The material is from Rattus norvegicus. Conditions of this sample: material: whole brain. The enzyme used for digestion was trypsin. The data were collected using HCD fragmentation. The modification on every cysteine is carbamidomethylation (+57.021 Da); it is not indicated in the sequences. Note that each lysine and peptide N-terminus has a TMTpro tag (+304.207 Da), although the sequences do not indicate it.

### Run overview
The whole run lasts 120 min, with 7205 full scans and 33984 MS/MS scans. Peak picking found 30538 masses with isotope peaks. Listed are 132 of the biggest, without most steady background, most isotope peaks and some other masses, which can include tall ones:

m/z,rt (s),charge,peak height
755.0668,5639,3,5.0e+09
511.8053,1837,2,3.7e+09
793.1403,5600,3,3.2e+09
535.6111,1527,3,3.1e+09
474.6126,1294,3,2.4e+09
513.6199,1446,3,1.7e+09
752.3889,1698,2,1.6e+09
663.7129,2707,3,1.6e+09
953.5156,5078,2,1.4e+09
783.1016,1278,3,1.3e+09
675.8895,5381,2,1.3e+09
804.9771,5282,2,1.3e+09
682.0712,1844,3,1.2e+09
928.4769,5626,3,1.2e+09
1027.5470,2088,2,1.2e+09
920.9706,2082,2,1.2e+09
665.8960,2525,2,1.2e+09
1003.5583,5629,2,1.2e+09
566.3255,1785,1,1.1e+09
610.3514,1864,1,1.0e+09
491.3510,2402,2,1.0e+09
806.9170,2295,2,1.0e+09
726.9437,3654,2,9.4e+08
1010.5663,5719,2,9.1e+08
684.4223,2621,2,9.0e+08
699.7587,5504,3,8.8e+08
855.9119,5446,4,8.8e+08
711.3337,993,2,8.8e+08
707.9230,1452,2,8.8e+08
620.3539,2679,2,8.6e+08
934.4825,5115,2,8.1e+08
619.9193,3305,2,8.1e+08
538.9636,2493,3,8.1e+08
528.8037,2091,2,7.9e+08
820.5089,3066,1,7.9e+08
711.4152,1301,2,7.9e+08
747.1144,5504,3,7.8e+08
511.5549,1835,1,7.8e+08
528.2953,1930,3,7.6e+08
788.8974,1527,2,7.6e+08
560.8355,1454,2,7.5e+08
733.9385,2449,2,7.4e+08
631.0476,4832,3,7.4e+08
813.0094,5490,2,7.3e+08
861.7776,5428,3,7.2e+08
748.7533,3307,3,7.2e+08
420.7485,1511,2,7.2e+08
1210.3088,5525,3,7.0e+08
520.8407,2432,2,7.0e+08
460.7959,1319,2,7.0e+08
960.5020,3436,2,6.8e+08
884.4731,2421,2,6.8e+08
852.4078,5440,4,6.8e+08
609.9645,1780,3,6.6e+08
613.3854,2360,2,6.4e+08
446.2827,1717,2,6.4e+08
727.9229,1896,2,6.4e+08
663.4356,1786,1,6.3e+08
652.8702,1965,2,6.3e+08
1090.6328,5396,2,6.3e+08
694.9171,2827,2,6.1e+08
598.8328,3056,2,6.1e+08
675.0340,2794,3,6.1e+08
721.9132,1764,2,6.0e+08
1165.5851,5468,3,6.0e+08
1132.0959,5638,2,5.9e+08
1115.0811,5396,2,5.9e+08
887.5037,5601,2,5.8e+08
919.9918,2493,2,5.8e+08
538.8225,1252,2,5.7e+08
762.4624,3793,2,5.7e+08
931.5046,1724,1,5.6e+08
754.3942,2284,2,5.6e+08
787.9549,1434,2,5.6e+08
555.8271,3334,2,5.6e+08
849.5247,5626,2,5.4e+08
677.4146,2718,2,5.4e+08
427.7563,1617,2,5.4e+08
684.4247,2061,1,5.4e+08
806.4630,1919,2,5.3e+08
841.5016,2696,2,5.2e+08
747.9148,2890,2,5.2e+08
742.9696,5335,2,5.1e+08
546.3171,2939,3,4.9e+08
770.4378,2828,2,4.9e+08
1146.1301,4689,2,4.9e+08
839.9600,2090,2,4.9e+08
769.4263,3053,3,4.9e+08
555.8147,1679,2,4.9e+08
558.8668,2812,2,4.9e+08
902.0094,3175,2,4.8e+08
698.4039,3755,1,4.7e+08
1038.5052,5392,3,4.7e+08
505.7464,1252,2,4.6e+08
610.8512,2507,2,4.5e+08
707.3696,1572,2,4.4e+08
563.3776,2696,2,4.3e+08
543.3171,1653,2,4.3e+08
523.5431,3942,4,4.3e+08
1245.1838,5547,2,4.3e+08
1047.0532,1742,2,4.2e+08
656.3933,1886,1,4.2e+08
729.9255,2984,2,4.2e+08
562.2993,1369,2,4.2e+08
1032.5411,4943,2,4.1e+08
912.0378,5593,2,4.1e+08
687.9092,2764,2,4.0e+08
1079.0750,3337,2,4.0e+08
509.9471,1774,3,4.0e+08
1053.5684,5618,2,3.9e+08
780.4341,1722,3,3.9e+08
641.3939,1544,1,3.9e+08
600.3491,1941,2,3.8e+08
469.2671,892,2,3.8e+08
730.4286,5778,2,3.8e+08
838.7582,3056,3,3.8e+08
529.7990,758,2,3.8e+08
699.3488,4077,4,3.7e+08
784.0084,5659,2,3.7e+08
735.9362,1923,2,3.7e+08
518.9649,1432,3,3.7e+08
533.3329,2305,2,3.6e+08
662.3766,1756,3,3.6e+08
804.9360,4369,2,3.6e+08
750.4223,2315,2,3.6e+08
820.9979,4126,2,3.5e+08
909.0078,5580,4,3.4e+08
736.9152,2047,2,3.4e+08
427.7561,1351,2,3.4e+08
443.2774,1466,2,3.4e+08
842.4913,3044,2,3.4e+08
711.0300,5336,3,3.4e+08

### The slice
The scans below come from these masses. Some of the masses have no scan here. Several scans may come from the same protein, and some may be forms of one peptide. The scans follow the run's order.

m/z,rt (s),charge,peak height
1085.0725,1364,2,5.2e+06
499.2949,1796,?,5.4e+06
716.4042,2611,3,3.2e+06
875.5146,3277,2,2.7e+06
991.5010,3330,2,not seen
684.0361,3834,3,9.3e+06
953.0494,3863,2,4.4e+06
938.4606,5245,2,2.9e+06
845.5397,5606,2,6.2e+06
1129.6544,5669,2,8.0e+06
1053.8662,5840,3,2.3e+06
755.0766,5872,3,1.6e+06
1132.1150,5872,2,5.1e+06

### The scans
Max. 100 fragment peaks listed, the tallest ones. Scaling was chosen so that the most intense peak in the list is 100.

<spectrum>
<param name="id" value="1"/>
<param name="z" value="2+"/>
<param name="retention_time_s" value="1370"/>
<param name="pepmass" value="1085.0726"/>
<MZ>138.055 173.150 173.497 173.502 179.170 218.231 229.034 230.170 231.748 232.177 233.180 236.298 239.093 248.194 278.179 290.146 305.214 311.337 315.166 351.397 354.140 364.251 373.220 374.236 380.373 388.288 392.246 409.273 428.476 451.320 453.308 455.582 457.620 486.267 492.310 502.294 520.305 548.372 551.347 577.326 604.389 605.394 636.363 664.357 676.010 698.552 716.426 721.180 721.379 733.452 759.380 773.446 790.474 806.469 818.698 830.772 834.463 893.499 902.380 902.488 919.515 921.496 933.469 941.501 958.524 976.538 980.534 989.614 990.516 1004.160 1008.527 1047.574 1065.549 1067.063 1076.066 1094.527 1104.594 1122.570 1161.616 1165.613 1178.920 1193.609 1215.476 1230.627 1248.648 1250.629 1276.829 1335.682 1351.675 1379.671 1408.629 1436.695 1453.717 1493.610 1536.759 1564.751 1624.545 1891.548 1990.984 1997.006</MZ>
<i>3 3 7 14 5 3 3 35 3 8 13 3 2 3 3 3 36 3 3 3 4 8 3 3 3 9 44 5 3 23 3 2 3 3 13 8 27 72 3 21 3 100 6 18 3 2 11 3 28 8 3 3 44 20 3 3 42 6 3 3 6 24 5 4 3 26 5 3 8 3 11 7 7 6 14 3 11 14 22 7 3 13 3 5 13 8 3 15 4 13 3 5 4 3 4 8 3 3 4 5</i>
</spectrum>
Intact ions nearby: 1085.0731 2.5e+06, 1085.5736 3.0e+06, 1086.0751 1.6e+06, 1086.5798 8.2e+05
Interpretation: SQGSGLSSGGAGEGQGPK
Probability correct: 99%
Protein: Bifunctional glutamate/proline--tRNA ligase (Eprs1, A0A8I6GJ92)
Assigned peaks: whole tag = 305.214, int(GSGL) = 315.166, a1+ = 364.251, b1+ = 392.246, y1+ = 451.320, a2+ = 492.310, b2-H2O+ = 502.294, b2+ = 520.305, y2+ = 548.372, b3+ = 577.326, y3+ = 605.394, a4+ = 636.363, b4+ = 664.357, y4-NH3+ = 716.426, b5+ = 721.379, y4+ = 733.452, y5-NH3+ = 773.446, y5+ = 790.474, a6+ = 806.469, b6+ = 834.463, a7+ = 893.499, y6-NH3+ = 902.488, y6+ = 919.515, b7+ = 921.496, y7-H2O+ = 958.524, y7+ = 976.538, a8+ = 980.534, b8-H2O+ = 990.516, b8+ = 1008.527, y8+ = 1047.574, b9+ = 1065.549, prec-H2O++ = 1076.066, y9+ = 1104.594, b10+ = 1122.570, y10+ = 1161.616, a11+ = 1165.613, b11+ = 1193.609, y11+ = 1248.648, b12+ = 1250.629, y12+ = 1335.682, a13+ = 1351.675, b13+ = 1379.671, b14+ = 1436.695, a15+ = 1536.759, b15+ = 1564.751

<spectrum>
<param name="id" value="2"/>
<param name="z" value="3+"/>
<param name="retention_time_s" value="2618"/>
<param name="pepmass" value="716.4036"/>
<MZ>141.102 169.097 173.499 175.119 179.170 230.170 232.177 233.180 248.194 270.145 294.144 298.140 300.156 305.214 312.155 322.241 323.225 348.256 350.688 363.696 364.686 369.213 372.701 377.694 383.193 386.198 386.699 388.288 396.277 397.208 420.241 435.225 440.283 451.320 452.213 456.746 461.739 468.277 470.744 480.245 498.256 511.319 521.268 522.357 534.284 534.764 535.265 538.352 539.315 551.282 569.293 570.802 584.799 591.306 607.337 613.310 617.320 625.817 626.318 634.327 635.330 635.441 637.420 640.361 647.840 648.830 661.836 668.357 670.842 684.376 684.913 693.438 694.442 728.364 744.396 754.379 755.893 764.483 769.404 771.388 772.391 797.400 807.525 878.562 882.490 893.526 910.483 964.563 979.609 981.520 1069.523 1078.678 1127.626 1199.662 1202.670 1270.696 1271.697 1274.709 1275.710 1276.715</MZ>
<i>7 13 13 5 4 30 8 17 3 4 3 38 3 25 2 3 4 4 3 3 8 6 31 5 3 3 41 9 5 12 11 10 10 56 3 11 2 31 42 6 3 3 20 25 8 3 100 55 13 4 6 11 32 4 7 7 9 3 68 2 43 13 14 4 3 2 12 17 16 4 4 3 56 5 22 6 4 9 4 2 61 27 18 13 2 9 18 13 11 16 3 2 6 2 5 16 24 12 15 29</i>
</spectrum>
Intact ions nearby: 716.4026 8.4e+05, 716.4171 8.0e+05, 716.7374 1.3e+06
Interpretation: DNTHPAEVTALGVSK
Probability correct: 99%
Protein: WD repeat and FYVE domain-containing protein 3 (Wdfy3, A0A8I6A7K7)
Assigned peaks: int(PA-CO) = 141.102, int(PA) = 169.097, int(PAE) = 298.140, int(AEV) = 300.156, whole tag = 305.214, b4-H2O++ = 377.694, b4++ = 386.699, int(PAEV) = 397.208, b1+ = 420.241, b5++ = 435.225, y1+ = 451.320, b6-H2O++ = 461.739, b6++ = 470.744, int(PAEVT) = 498.256, b2+ = 534.284, b7++ = 535.265, y2+ = 538.352, int(PAEVTA) = 569.293, b8++ = 584.799, a3+ = 607.337, b3-H2O+ = 617.320, b9-H2O++ = 626.318, b3+ = 635.330, y3+ = 637.420, b10-H2O++ = 661.836, b10++ = 670.842, y4+ = 694.442, a4+ = 744.396, b4-H2O+ = 754.379, b12++ = 755.893, b4+ = 772.391, y5+ = 807.525, y6+ = 878.562, y7+ = 979.609, b7+ = 1069.523, y8+ = 1078.678

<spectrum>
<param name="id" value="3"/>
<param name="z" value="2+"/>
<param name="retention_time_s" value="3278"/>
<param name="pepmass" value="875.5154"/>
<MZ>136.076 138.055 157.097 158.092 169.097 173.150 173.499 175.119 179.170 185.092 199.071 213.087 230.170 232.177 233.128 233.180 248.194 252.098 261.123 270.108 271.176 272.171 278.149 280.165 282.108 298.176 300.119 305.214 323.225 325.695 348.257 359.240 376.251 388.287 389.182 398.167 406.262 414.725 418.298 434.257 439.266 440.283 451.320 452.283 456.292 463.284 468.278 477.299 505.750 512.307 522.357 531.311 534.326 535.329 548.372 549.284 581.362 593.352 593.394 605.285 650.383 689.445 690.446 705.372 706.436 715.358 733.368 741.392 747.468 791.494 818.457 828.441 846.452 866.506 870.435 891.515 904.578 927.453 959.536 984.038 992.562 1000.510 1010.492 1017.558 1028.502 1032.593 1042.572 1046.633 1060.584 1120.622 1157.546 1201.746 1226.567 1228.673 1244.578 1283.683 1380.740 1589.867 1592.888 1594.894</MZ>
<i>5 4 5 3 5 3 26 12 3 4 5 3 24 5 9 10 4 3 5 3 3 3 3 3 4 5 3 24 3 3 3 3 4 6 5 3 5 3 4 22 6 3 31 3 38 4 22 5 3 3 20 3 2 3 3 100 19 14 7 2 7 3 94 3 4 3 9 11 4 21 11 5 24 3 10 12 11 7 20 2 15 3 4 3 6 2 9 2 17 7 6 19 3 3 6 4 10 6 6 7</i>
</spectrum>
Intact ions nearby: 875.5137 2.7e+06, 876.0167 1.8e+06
Interpretation: EDPSLLTPAAK
Probability correct: 99%
Protein: Transcription initiation factor TFIID subunit 11 (Taf11, Q5U1X0)
Assigned peaks: int(PS-CO) = 157.097, int(PA) = 169.097, int(PS) = 185.092, int(DP) = 213.087, int(PSL-H2O) = 280.165, int(DPS-H2O) = 282.108, int(PSL) = 298.176, int(DPS) = 300.119, whole tag = 305.214, a1+ = 406.262, b1+ = 434.257, y1+ = 451.320, int(PSLLT) = 512.307, y2+ = 522.357, b2+ = 549.284, y3+ = 593.394, y10-NH3++ = 650.383, y4+ = 690.446, a4+ = 705.372, b4-H2O+ = 715.358, b4+ = 733.368, y5+ = 791.494, a5+ = 818.457, b5-H2O+ = 828.441, b5+ = 846.452, prec-H2O++ = 866.506, y6+ = 904.578, b6+ = 959.536, a7+ = 1032.593, b7-H2O+ = 1042.572, b7+ = 1060.584, y9+ = 1201.746, b9+ = 1228.673

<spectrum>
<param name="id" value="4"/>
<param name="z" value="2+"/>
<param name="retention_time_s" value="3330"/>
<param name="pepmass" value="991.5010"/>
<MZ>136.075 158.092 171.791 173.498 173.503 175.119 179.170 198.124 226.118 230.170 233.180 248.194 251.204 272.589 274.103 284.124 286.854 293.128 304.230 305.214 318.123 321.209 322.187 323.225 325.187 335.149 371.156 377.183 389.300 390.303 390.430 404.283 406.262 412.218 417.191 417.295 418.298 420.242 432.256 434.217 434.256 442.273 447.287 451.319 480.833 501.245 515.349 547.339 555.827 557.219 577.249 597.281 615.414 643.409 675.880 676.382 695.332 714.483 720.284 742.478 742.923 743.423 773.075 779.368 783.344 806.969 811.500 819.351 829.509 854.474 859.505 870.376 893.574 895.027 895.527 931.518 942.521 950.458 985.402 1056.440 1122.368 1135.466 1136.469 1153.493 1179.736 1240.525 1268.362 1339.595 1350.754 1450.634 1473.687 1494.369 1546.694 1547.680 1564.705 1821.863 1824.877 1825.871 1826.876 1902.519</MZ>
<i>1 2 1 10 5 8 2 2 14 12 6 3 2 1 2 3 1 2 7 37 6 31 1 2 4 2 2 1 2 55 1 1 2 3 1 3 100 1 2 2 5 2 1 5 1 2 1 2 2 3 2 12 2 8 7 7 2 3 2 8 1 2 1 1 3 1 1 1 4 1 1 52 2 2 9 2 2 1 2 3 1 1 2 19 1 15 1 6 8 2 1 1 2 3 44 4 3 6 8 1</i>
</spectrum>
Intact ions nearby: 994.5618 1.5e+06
Interpretation: LPQVSPADSGEYVCR
Probability correct: 99%
Protein: Heparan sulfate proteoglycan 2 (Hspg2, F1LTJ5)
Assigned peaks: imm(Y) = 136.075, y1-NH3+ = 158.092, y1+ = 175.119, int(PQ-CO) = 198.124, int(PQ) = 226.118, int(ADS) = 274.103, int(PAD) = 284.124, whole tag = 305.214, y2-NH3+ = 318.123, int(PQV) = 325.187, y2+ = 335.149, int(SPAD) = 371.156, a1+ = 390.303, int(PQVS) = 412.218, y3-NH3+ = 417.191, b1+ = 418.298, y3+ = 434.217, b2+ = 515.349, int(PADSGE) = 557.219, y10++ = 577.249, y4+ = 597.281, a3+ = 615.414, b3+ = 643.409, a4+ = 714.483, b4+ = 742.478, y6+ = 783.344, b5-H2O+ = 811.500, b5+ = 829.509, y7+ = 870.376, y8+ = 985.402, y9+ = 1056.440, y10-NH3+ = 1136.469, y10+ = 1153.493, y11+ = 1240.525, y12+ = 1339.595, y13-NH3+ = 1450.634, y14-H2O+ = 1546.694, y14-NH3+ = 1547.680, y14+ = 1564.705

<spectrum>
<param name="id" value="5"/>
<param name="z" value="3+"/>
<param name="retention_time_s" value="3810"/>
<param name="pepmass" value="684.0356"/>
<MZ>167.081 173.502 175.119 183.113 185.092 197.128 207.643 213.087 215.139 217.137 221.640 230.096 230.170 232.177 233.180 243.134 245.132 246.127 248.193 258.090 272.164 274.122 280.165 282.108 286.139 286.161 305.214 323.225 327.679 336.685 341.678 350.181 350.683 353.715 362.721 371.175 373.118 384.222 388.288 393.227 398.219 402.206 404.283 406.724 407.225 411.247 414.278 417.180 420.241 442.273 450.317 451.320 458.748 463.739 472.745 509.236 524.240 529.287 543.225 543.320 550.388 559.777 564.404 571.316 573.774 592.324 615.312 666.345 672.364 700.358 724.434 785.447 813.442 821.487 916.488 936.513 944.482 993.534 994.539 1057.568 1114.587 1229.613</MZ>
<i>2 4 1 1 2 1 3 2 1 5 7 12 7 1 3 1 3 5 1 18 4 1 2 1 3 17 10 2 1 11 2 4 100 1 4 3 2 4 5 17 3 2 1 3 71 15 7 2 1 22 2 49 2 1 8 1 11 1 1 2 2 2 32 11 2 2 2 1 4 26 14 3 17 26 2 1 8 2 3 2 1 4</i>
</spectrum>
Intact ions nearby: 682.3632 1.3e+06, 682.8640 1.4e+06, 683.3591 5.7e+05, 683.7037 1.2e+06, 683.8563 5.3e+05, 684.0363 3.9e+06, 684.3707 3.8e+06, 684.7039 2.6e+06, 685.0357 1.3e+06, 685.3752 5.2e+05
Interpretation: HEELMLGDPCLK
Probability correct: 99%
Protein: Bifunctional glutamate/proline--tRNA ligase (Eprs1, A0A8I6GJ92)
Assigned peaks: int(DP-CO) = 185.092, int(DP) = 213.087, int(EL-CO) = 215.139, int(LM-CO) = 217.137, b1++ = 221.640, int(PC-CO) = 230.096, int(EL) = 243.134, int(LM) = 245.132, int(CL-CO) = 246.127, int(PC) = 258.090, int(CL) = 274.122, int(LGD) = 286.139, b2++ = 286.161, whole tag = 305.214, b3-H2O++ = 341.678, b3++ = 350.683, y3++ = 362.721, int(PCL) = 371.175, int(DPC) = 373.118, b4-H2O++ = 398.219, b4++ = 407.225, y4++ = 411.247, a1+ = 414.278, int(MLGD) = 417.180, b1+ = 442.273, y1+ = 451.320, b5-H2O++ = 463.739, b5++ = 472.745, b6++ = 529.287, a2+ = 543.320, y2+ = 564.404, b2+ = 571.316, b8++ = 615.312, a3+ = 672.364, b3+ = 700.358, y3+ = 724.434, a4+ = 785.447, b4+ = 813.442, y4+ = 821.487, a5+ = 916.488, y5+ = 936.513, b5+ = 944.482, y6+ = 993.534, y6+ iso1 = 994.539, b6+ = 1057.568, b7+ = 1114.587, b8+ = 1229.613

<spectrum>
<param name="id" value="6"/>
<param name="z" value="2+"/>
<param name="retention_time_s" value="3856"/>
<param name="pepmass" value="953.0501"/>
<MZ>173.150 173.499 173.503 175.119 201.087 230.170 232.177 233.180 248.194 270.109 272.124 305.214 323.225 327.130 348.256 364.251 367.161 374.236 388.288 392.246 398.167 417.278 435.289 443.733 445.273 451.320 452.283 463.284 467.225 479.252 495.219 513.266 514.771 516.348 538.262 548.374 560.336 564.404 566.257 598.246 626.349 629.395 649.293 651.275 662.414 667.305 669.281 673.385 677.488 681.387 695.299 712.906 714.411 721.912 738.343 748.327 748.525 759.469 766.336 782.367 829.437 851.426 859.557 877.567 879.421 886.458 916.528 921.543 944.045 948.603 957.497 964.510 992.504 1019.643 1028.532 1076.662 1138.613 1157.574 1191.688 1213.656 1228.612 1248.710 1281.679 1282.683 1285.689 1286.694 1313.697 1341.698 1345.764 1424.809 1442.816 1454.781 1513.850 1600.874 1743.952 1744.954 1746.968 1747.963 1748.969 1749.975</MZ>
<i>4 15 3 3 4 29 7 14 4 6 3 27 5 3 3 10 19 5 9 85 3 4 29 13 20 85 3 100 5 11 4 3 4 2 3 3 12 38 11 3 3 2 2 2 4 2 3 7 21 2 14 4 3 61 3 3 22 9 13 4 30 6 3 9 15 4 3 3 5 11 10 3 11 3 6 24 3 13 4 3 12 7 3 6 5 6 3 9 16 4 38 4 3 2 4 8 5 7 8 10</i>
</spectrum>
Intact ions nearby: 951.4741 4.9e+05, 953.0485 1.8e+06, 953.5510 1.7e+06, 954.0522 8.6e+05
Interpretation: SAPPGDGAAEALLK
Probability correct: 99%
Protein: Fatty acid desaturase 6 (Fads6, D3ZEE9)
Assigned peaks: int(AE) = 201.087, int(PGD) = 270.109, int(AAE) = 272.124, whole tag = 305.214, int(PGDG) = 327.130, a1+ = 364.251, int(PPGD) = 367.161, b1+ = 392.246, int(PGDGA) = 398.167, a2+ = 435.289, b2-H2O+ = 445.273, y1+ = 451.320, b2+ = 463.284, int(PPGDGA) = 495.219, b3+ = 560.336, y2+ = 564.404, y11++ = 673.385, y3+ = 677.488, y12-H2O++ = 712.906, b5+ = 714.411, y12++ = 721.912, y4+ = 748.525, b6+ = 829.437, y5-H2O+ = 859.557, y5+ = 877.567, b7+ = 886.458, prec-H2O++ = 944.045, y6+ = 948.603, b8+ = 957.497, y7+ = 1019.643, b9+ = 1028.532, y8+ = 1076.662, b10+ = 1157.574, y9+ = 1191.688, b11+ = 1228.612, y10+ = 1248.710, a12+ = 1313.697, b12+ = 1341.698, y11+ = 1345.764, y12-H2O+ = 1424.809, y12+ = 1442.816, b13+ = 1454.781, y13+ = 1513.850

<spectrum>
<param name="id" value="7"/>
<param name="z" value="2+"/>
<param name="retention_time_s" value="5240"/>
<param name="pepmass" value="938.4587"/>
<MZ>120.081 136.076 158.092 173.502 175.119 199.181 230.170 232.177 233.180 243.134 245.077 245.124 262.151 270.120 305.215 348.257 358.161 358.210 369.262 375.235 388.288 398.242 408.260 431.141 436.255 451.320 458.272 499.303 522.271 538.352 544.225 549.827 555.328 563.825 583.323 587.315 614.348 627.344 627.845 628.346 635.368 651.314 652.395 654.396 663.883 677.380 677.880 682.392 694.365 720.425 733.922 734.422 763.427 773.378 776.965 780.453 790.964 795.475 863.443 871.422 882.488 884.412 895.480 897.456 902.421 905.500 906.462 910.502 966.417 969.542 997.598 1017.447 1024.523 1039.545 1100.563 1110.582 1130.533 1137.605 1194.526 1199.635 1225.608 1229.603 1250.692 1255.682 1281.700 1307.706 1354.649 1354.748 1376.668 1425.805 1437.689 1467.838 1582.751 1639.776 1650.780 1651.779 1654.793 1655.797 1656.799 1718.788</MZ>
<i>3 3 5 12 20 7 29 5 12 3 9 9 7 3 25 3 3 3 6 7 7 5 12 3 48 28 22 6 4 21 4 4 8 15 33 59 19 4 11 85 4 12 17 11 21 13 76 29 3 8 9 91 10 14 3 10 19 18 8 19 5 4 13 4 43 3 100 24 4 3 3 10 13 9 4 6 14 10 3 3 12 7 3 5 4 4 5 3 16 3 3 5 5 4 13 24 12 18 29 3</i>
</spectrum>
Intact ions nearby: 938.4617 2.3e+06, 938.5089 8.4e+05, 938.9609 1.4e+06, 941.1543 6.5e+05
Interpretation: MFVLDEADEM[Oxidation]LSR
Probability correct: 99%
Protein: Eukaryotic initiation factor 4A-II (Eif4a2, Q5RKI1)
Assigned peaks: imm(F) = 120.081, y1-NH3+ = 158.092, y1+ = 175.119, y2-NH3+ = 245.124, y2+ = 262.151, whole tag = 305.215, int(LDE) = 358.161, y3-NH3+ = 358.210, y3+ = 375.235, a1+ = 408.260, int(DEAD) = 431.141, b1+ = 436.255, y4-CH4SO+ = 458.272, y4+ = 522.271, a2+ = 555.328, b2+ = 583.323, y5-CH4SO+ = 587.315, y5+ = 651.314, a3+ = 654.396, b3+ = 682.392, y7-CH4SO+ = 773.378, b4+ = 795.475, y8-CH4SO+ = 902.421, prec-CH4SO++ = 906.462, b5+ = 910.502, y8+ = 966.417, y9-CH4SO+ = 1017.447, b6+ = 1039.545, b7+ = 1110.582, y10-CH4SO+ = 1130.533, y10+ = 1194.526, b8+ = 1225.608, y11-CH4SO+ = 1229.603, b9+ = 1354.649, y12-CH4SO+ = 1376.668, b10-CH4SO+ = 1437.689

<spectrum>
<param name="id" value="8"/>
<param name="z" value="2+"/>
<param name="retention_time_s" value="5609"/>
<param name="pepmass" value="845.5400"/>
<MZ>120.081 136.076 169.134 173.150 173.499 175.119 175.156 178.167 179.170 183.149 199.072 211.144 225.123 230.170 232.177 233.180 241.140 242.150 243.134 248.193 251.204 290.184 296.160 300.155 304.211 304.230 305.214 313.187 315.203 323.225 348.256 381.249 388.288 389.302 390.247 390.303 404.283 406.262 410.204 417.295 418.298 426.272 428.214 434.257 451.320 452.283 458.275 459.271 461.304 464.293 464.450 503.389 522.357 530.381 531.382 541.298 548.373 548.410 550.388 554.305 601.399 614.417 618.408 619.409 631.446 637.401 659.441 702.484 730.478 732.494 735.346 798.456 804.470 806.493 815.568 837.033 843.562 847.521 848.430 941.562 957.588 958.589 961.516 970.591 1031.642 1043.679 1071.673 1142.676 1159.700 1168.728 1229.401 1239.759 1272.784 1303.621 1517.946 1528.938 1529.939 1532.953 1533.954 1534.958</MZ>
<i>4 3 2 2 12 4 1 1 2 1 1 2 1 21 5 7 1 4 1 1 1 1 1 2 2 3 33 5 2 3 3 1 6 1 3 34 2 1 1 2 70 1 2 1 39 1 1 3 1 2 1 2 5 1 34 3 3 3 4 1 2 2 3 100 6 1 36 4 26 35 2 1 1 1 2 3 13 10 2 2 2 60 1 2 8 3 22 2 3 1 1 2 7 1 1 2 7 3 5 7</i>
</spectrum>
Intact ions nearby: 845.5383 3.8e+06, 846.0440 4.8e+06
Interpretation: ILQALDLPAK
Probability correct: 99%
Protein: Synaptotagmin-3 (Syt3, P40748)
Assigned peaks: int(LP-CO) = 183.149, int(LP) = 211.144, int(LQ) = 242.150, int(ALD) = 300.155, whole tag = 305.214, int(LQA) = 313.187, a1+ = 390.303, b1+ = 418.298, int(LQAL) = 426.272, int(QALD) = 428.214, y1+ = 451.320, a2+ = 503.389, y2+ = 522.357, b2+ = 531.382, y3-H2O+ = 601.399, y3+ = 619.409, a3+ = 631.446, b3+ = 659.441, a4+ = 702.484, b4+ = 730.478, y4+ = 732.494, a5+ = 815.568, prec-NH3++ = 837.033, b5+ = 843.562, y5+ = 847.521, b6-NH3+ = 941.562, b6+ = 958.589, y7+ = 1031.642, a7+ = 1043.679, b7+ = 1071.673, y8-NH3+ = 1142.676, y8+ = 1159.700, b8+ = 1168.728, b9+ = 1239.759, y9+ = 1272.784

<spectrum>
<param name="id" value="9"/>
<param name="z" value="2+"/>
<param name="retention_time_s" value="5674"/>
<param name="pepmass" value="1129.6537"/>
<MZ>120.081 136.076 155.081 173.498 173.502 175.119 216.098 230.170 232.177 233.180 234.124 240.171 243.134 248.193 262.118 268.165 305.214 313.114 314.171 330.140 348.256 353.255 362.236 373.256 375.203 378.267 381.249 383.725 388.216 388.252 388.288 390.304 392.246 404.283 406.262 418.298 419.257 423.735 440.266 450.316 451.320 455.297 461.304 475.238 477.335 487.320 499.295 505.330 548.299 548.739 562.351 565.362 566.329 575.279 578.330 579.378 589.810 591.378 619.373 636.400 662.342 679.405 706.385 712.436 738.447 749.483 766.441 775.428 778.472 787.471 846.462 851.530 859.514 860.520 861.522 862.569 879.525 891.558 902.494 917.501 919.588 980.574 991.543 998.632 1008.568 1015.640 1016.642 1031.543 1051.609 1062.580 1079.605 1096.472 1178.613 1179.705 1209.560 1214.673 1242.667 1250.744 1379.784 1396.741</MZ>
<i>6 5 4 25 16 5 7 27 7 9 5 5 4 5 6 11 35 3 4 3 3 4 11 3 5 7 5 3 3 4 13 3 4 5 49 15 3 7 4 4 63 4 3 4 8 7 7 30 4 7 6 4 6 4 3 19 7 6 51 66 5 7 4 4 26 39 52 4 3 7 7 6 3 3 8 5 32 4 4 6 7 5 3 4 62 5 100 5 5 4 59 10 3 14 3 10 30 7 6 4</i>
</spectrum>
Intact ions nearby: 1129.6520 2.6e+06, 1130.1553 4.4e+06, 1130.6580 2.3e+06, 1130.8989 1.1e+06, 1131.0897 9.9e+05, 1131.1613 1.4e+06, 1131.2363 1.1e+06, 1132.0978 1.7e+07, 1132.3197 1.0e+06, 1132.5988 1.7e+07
Interpretation: TVNFLEAYPGILGQK
Probability correct: 99%
Protein: Peroxisomal acyl-coenzyme A oxidase 3 (Acox3, Q63448)
Assigned peaks: imm(F) = 120.081, imm(Y) = 136.076, int(PG) = 155.081, int(NF-CO) = 234.124, int(LE) = 243.134, int(NF) = 262.118, int(PGI) = 268.165, whole tag = 305.214, int(LEA) = 314.171, int(NFL) = 375.203, a1+ = 378.267, int(PGIL) = 381.249, b1+ = 406.262, y1+ = 451.320, a2+ = 477.335, b2-H2O+ = 487.320, b2+ = 505.330, y2-NH3+ = 562.351, int(PGILGQ) = 566.329, y2+ = 579.378, a3+ = 591.378, b3+ = 619.373, y3+ = 636.400, a4+ = 738.447, y4+ = 749.483, b4+ = 766.441, a5+ = 851.530, b5-H2O+ = 861.522, y5+ = 862.569, b5+ = 879.525, y6+ = 919.588, a6+ = 980.574, b6-NH3+ = 991.543, b6+ = 1008.568, y7+ = 1016.642, a7+ = 1051.609, b7-NH3+ = 1062.580, b7+ = 1079.605, y8+ = 1179.705, a8+ = 1214.673, b8+ = 1242.667, y9+ = 1250.744, y10+ = 1379.784, b10+ = 1396.741

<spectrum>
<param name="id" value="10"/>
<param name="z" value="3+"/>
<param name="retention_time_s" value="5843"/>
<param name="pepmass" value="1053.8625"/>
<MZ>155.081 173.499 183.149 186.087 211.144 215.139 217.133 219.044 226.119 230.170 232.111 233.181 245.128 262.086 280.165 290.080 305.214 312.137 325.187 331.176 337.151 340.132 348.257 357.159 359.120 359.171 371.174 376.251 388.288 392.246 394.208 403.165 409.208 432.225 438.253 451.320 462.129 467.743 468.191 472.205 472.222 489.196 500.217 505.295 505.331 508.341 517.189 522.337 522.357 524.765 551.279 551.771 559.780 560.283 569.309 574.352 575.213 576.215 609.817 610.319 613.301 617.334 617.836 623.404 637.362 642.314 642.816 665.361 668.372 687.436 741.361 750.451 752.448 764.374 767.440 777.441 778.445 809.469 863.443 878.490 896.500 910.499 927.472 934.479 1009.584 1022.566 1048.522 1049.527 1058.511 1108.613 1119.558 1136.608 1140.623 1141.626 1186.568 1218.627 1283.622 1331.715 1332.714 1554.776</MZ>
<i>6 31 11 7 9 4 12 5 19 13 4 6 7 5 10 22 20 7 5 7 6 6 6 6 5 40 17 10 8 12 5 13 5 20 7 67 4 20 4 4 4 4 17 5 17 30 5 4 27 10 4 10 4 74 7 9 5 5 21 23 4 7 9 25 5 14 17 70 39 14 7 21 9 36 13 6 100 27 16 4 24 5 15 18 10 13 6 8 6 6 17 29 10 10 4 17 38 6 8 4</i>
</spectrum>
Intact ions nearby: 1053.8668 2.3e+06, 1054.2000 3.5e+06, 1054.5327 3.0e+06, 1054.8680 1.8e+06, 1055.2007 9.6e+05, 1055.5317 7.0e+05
Interpretation: SLCIPFNPLCELQPGAMCVCGK
Probability correct: 99%
Protein: Bifunctional glutamate/proline--tRNA ligase (Eprs1, A0A8I6GJ92)
Assigned peaks: int(PGA) = 226.119, whole tag = 305.214, int(NPL) = 325.187, int(PGAM) = 357.159, int(PFN) = 359.171, int(CIP) = 371.174, b1+ = 392.246, int(LCE) = 403.165, y1+ = 451.320, int(PLCE) = 500.217, b2+ = 505.331, y2+ = 508.341, int(PGAMC) = 517.189, int(PFNPL) = 569.309, int(PLCEL) = 613.301, a3+ = 637.362, y9++ = 642.314, y9++ iso1 = 642.816, b3+ = 665.361, y3+ = 668.372, int(PLCELQ) = 741.361, a4+ = 750.451, y4+ = 767.440, b4+ = 778.445, y5+ = 927.472, b6+ = 1022.566, y6+ = 1058.511, a7+ = 1108.613, b7+ = 1136.608, y8+ = 1186.568, y9+ = 1283.622

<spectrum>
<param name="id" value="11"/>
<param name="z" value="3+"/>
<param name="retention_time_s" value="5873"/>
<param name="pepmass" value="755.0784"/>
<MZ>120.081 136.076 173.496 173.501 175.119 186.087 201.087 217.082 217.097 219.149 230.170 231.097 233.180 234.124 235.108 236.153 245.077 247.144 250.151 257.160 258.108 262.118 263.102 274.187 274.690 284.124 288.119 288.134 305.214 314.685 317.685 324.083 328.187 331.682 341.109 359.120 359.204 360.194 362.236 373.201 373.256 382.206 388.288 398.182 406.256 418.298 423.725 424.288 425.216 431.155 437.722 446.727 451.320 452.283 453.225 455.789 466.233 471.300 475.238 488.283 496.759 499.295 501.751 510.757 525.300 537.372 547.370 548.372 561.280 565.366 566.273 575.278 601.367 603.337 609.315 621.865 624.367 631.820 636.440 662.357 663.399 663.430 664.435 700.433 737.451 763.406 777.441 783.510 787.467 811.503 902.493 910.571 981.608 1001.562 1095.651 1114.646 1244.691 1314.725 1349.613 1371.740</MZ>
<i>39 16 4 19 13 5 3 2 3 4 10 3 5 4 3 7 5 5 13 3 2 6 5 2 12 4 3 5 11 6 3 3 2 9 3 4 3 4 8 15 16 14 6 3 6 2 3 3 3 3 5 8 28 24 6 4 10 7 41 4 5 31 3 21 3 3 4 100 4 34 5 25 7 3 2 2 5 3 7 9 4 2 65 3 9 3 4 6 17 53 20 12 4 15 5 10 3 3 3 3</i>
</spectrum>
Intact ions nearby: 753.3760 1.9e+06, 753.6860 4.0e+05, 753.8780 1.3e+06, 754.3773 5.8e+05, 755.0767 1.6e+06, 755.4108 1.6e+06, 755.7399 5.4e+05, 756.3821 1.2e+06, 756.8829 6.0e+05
Interpretation: FLVFVANFDENDPK
Probability correct: 99%
Protein: Rab GDP dissociation inhibitor alpha (Gdi1, P50398)
Assigned peaks: imm(F) = 120.081, int(AN) = 186.087, int(DE-CO) = 217.082, int(VF-CO) = 219.149, int(NF-CO) = 234.124, int(FD-CO) = 235.108, int(DE) = 245.077, int(VF) = 247.144, int(NF) = 262.118, int(FD) = 263.102, y2++ = 274.690, whole tag = 305.214, int(DEN-H2O) = 341.109, int(DEN) = 359.120, a1+ = 424.288, y1+ = 451.320, b1+ = 452.283, a2+ = 537.372, y2+ = 548.372, b2+ = 565.366, a3+ = 636.440, y3+ = 663.399, b3+ = 664.435, y4+ = 777.441, a4+ = 783.510, b4+ = 811.503, b5+ = 910.571, b6+ = 981.608, b7+ = 1095.651
Probable second peptide in the scan: GHYTEGAELVDSVLDVVR, 3+, precursor 755.07. Ions: y1+ = 175.119, y2+ = 274.187, y3+ = 373.256, y4+ = 488.283, b2+ = 499.295, y5+ = 601.367, b3+ = 662.357, y6+ = 700.433, b4+ = 763.406, y7+ = 787.467, y8+ = 902.493, y9+ = 1001.562, y10+ = 1114.646, y12+ = 1314.725, y13+ = 1371.740

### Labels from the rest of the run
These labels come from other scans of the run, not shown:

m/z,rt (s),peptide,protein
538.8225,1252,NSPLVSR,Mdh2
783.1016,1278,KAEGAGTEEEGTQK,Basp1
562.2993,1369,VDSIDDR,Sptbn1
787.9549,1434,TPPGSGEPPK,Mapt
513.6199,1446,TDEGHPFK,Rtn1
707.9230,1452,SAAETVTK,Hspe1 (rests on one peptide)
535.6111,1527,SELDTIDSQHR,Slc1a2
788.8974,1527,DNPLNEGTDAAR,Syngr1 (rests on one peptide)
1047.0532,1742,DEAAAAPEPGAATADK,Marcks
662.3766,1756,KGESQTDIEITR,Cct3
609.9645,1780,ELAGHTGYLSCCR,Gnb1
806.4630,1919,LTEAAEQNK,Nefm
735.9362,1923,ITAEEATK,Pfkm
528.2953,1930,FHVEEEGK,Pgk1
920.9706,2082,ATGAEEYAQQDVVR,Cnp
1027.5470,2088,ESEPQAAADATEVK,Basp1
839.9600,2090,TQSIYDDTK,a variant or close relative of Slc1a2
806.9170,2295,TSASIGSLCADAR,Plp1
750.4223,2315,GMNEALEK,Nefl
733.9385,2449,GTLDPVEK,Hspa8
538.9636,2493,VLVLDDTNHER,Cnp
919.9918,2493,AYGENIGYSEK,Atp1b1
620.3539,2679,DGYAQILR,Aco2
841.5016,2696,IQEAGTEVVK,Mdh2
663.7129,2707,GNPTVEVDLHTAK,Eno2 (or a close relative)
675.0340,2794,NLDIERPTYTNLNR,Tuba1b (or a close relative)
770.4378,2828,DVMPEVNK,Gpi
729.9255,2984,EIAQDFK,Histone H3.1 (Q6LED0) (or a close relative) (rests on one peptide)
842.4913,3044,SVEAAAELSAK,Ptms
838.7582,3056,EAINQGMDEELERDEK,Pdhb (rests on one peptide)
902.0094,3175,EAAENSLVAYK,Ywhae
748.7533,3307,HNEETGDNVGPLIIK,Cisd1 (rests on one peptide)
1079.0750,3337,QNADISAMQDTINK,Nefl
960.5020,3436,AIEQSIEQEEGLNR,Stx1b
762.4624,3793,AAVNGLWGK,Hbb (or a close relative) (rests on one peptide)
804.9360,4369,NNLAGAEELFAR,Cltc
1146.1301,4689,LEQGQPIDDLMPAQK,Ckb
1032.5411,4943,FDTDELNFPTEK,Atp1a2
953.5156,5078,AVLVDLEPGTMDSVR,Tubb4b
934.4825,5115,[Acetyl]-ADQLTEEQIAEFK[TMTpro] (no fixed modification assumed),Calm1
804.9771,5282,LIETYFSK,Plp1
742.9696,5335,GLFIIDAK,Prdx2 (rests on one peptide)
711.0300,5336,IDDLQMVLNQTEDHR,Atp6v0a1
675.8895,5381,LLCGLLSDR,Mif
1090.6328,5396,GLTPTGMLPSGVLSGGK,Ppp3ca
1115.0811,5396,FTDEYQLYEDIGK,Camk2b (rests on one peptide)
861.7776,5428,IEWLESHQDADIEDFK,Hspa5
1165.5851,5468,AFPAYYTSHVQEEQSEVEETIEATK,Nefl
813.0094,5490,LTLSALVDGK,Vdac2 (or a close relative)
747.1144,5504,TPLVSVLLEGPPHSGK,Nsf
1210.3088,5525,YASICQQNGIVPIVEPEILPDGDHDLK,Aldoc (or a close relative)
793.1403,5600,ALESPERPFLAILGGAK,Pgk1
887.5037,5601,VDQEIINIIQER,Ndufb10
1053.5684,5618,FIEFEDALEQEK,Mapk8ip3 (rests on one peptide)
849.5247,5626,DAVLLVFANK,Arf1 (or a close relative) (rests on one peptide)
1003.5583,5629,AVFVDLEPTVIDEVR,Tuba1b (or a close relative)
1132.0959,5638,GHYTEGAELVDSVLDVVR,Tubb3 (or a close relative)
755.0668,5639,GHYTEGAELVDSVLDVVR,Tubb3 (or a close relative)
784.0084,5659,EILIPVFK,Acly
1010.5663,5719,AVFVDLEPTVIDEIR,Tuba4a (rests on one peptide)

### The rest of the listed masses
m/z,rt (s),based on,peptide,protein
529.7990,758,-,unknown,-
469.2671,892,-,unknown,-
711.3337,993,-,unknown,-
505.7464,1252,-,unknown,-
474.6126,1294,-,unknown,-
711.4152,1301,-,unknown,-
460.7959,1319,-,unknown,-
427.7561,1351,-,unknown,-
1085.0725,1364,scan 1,SQGSGLSSGGAGEGQGPK,Eprs1
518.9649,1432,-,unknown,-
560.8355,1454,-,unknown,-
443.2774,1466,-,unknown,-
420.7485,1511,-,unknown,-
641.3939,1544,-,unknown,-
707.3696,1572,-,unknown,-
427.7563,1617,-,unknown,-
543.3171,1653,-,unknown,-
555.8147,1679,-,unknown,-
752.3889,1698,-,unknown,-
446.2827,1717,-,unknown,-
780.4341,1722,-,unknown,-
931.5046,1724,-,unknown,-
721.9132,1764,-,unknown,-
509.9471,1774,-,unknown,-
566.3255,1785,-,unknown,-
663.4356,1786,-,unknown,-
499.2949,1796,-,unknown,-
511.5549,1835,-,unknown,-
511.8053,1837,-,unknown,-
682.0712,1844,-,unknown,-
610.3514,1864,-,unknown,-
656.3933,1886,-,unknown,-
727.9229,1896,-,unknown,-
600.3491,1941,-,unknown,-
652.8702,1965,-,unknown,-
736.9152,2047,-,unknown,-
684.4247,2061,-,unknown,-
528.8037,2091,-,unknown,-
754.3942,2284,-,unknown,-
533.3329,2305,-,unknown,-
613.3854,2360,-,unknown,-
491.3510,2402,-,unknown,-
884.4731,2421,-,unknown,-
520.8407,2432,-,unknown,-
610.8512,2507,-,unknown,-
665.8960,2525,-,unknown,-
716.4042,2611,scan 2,DNTHPAEVTALGVSK,Wdfy3
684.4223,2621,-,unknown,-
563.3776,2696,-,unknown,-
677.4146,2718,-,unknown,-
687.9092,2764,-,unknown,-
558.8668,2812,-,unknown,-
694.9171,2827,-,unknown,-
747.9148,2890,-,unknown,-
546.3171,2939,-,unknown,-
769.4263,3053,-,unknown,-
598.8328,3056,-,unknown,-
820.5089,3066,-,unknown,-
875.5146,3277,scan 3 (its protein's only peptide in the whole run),EDPSLLTPAAK,Taf11 (rests on one peptide)
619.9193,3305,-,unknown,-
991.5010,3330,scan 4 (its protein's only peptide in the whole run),LPQVSPADSGEYVCR,Hspg2 (rests on one peptide)
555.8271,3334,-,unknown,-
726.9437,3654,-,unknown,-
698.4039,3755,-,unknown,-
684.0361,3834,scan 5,HEELMLGDPCLK,Eprs1
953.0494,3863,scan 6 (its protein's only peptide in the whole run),SAPPGDGAAEALLK,Fads6 (rests on one peptide)
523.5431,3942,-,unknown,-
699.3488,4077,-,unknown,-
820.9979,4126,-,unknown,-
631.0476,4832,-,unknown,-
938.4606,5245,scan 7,MFVLDEADEM[Oxidation]LSR,Eif4a2
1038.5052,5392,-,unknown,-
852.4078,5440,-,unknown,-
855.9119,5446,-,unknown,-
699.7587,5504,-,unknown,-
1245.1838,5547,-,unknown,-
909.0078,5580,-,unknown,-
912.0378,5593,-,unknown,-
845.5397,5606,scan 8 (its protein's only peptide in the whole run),ILQALDLPAK,Syt3 (rests on one peptide)
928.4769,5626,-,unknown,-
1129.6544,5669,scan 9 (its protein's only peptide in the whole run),TVNFLEAYPGILGQK,Acox3 (rests on one peptide)
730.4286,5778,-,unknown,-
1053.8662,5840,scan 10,SLCIPFNPLCELQPGAMCVCGK,Eprs1
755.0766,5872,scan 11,FLVFVANFDENDPK,Gdi1
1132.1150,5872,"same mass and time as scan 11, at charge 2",FLVFVANFDENDPK,Gdi1

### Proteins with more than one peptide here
- Scans 1, 5 and 10: 3 peptides of Bifunctional glutamate/proline--tRNA ligase (Eprs1, A0A8I6GJ92). These scans cover residues 658-669, 999-1016 and 1485-1506 of its 1519 residues.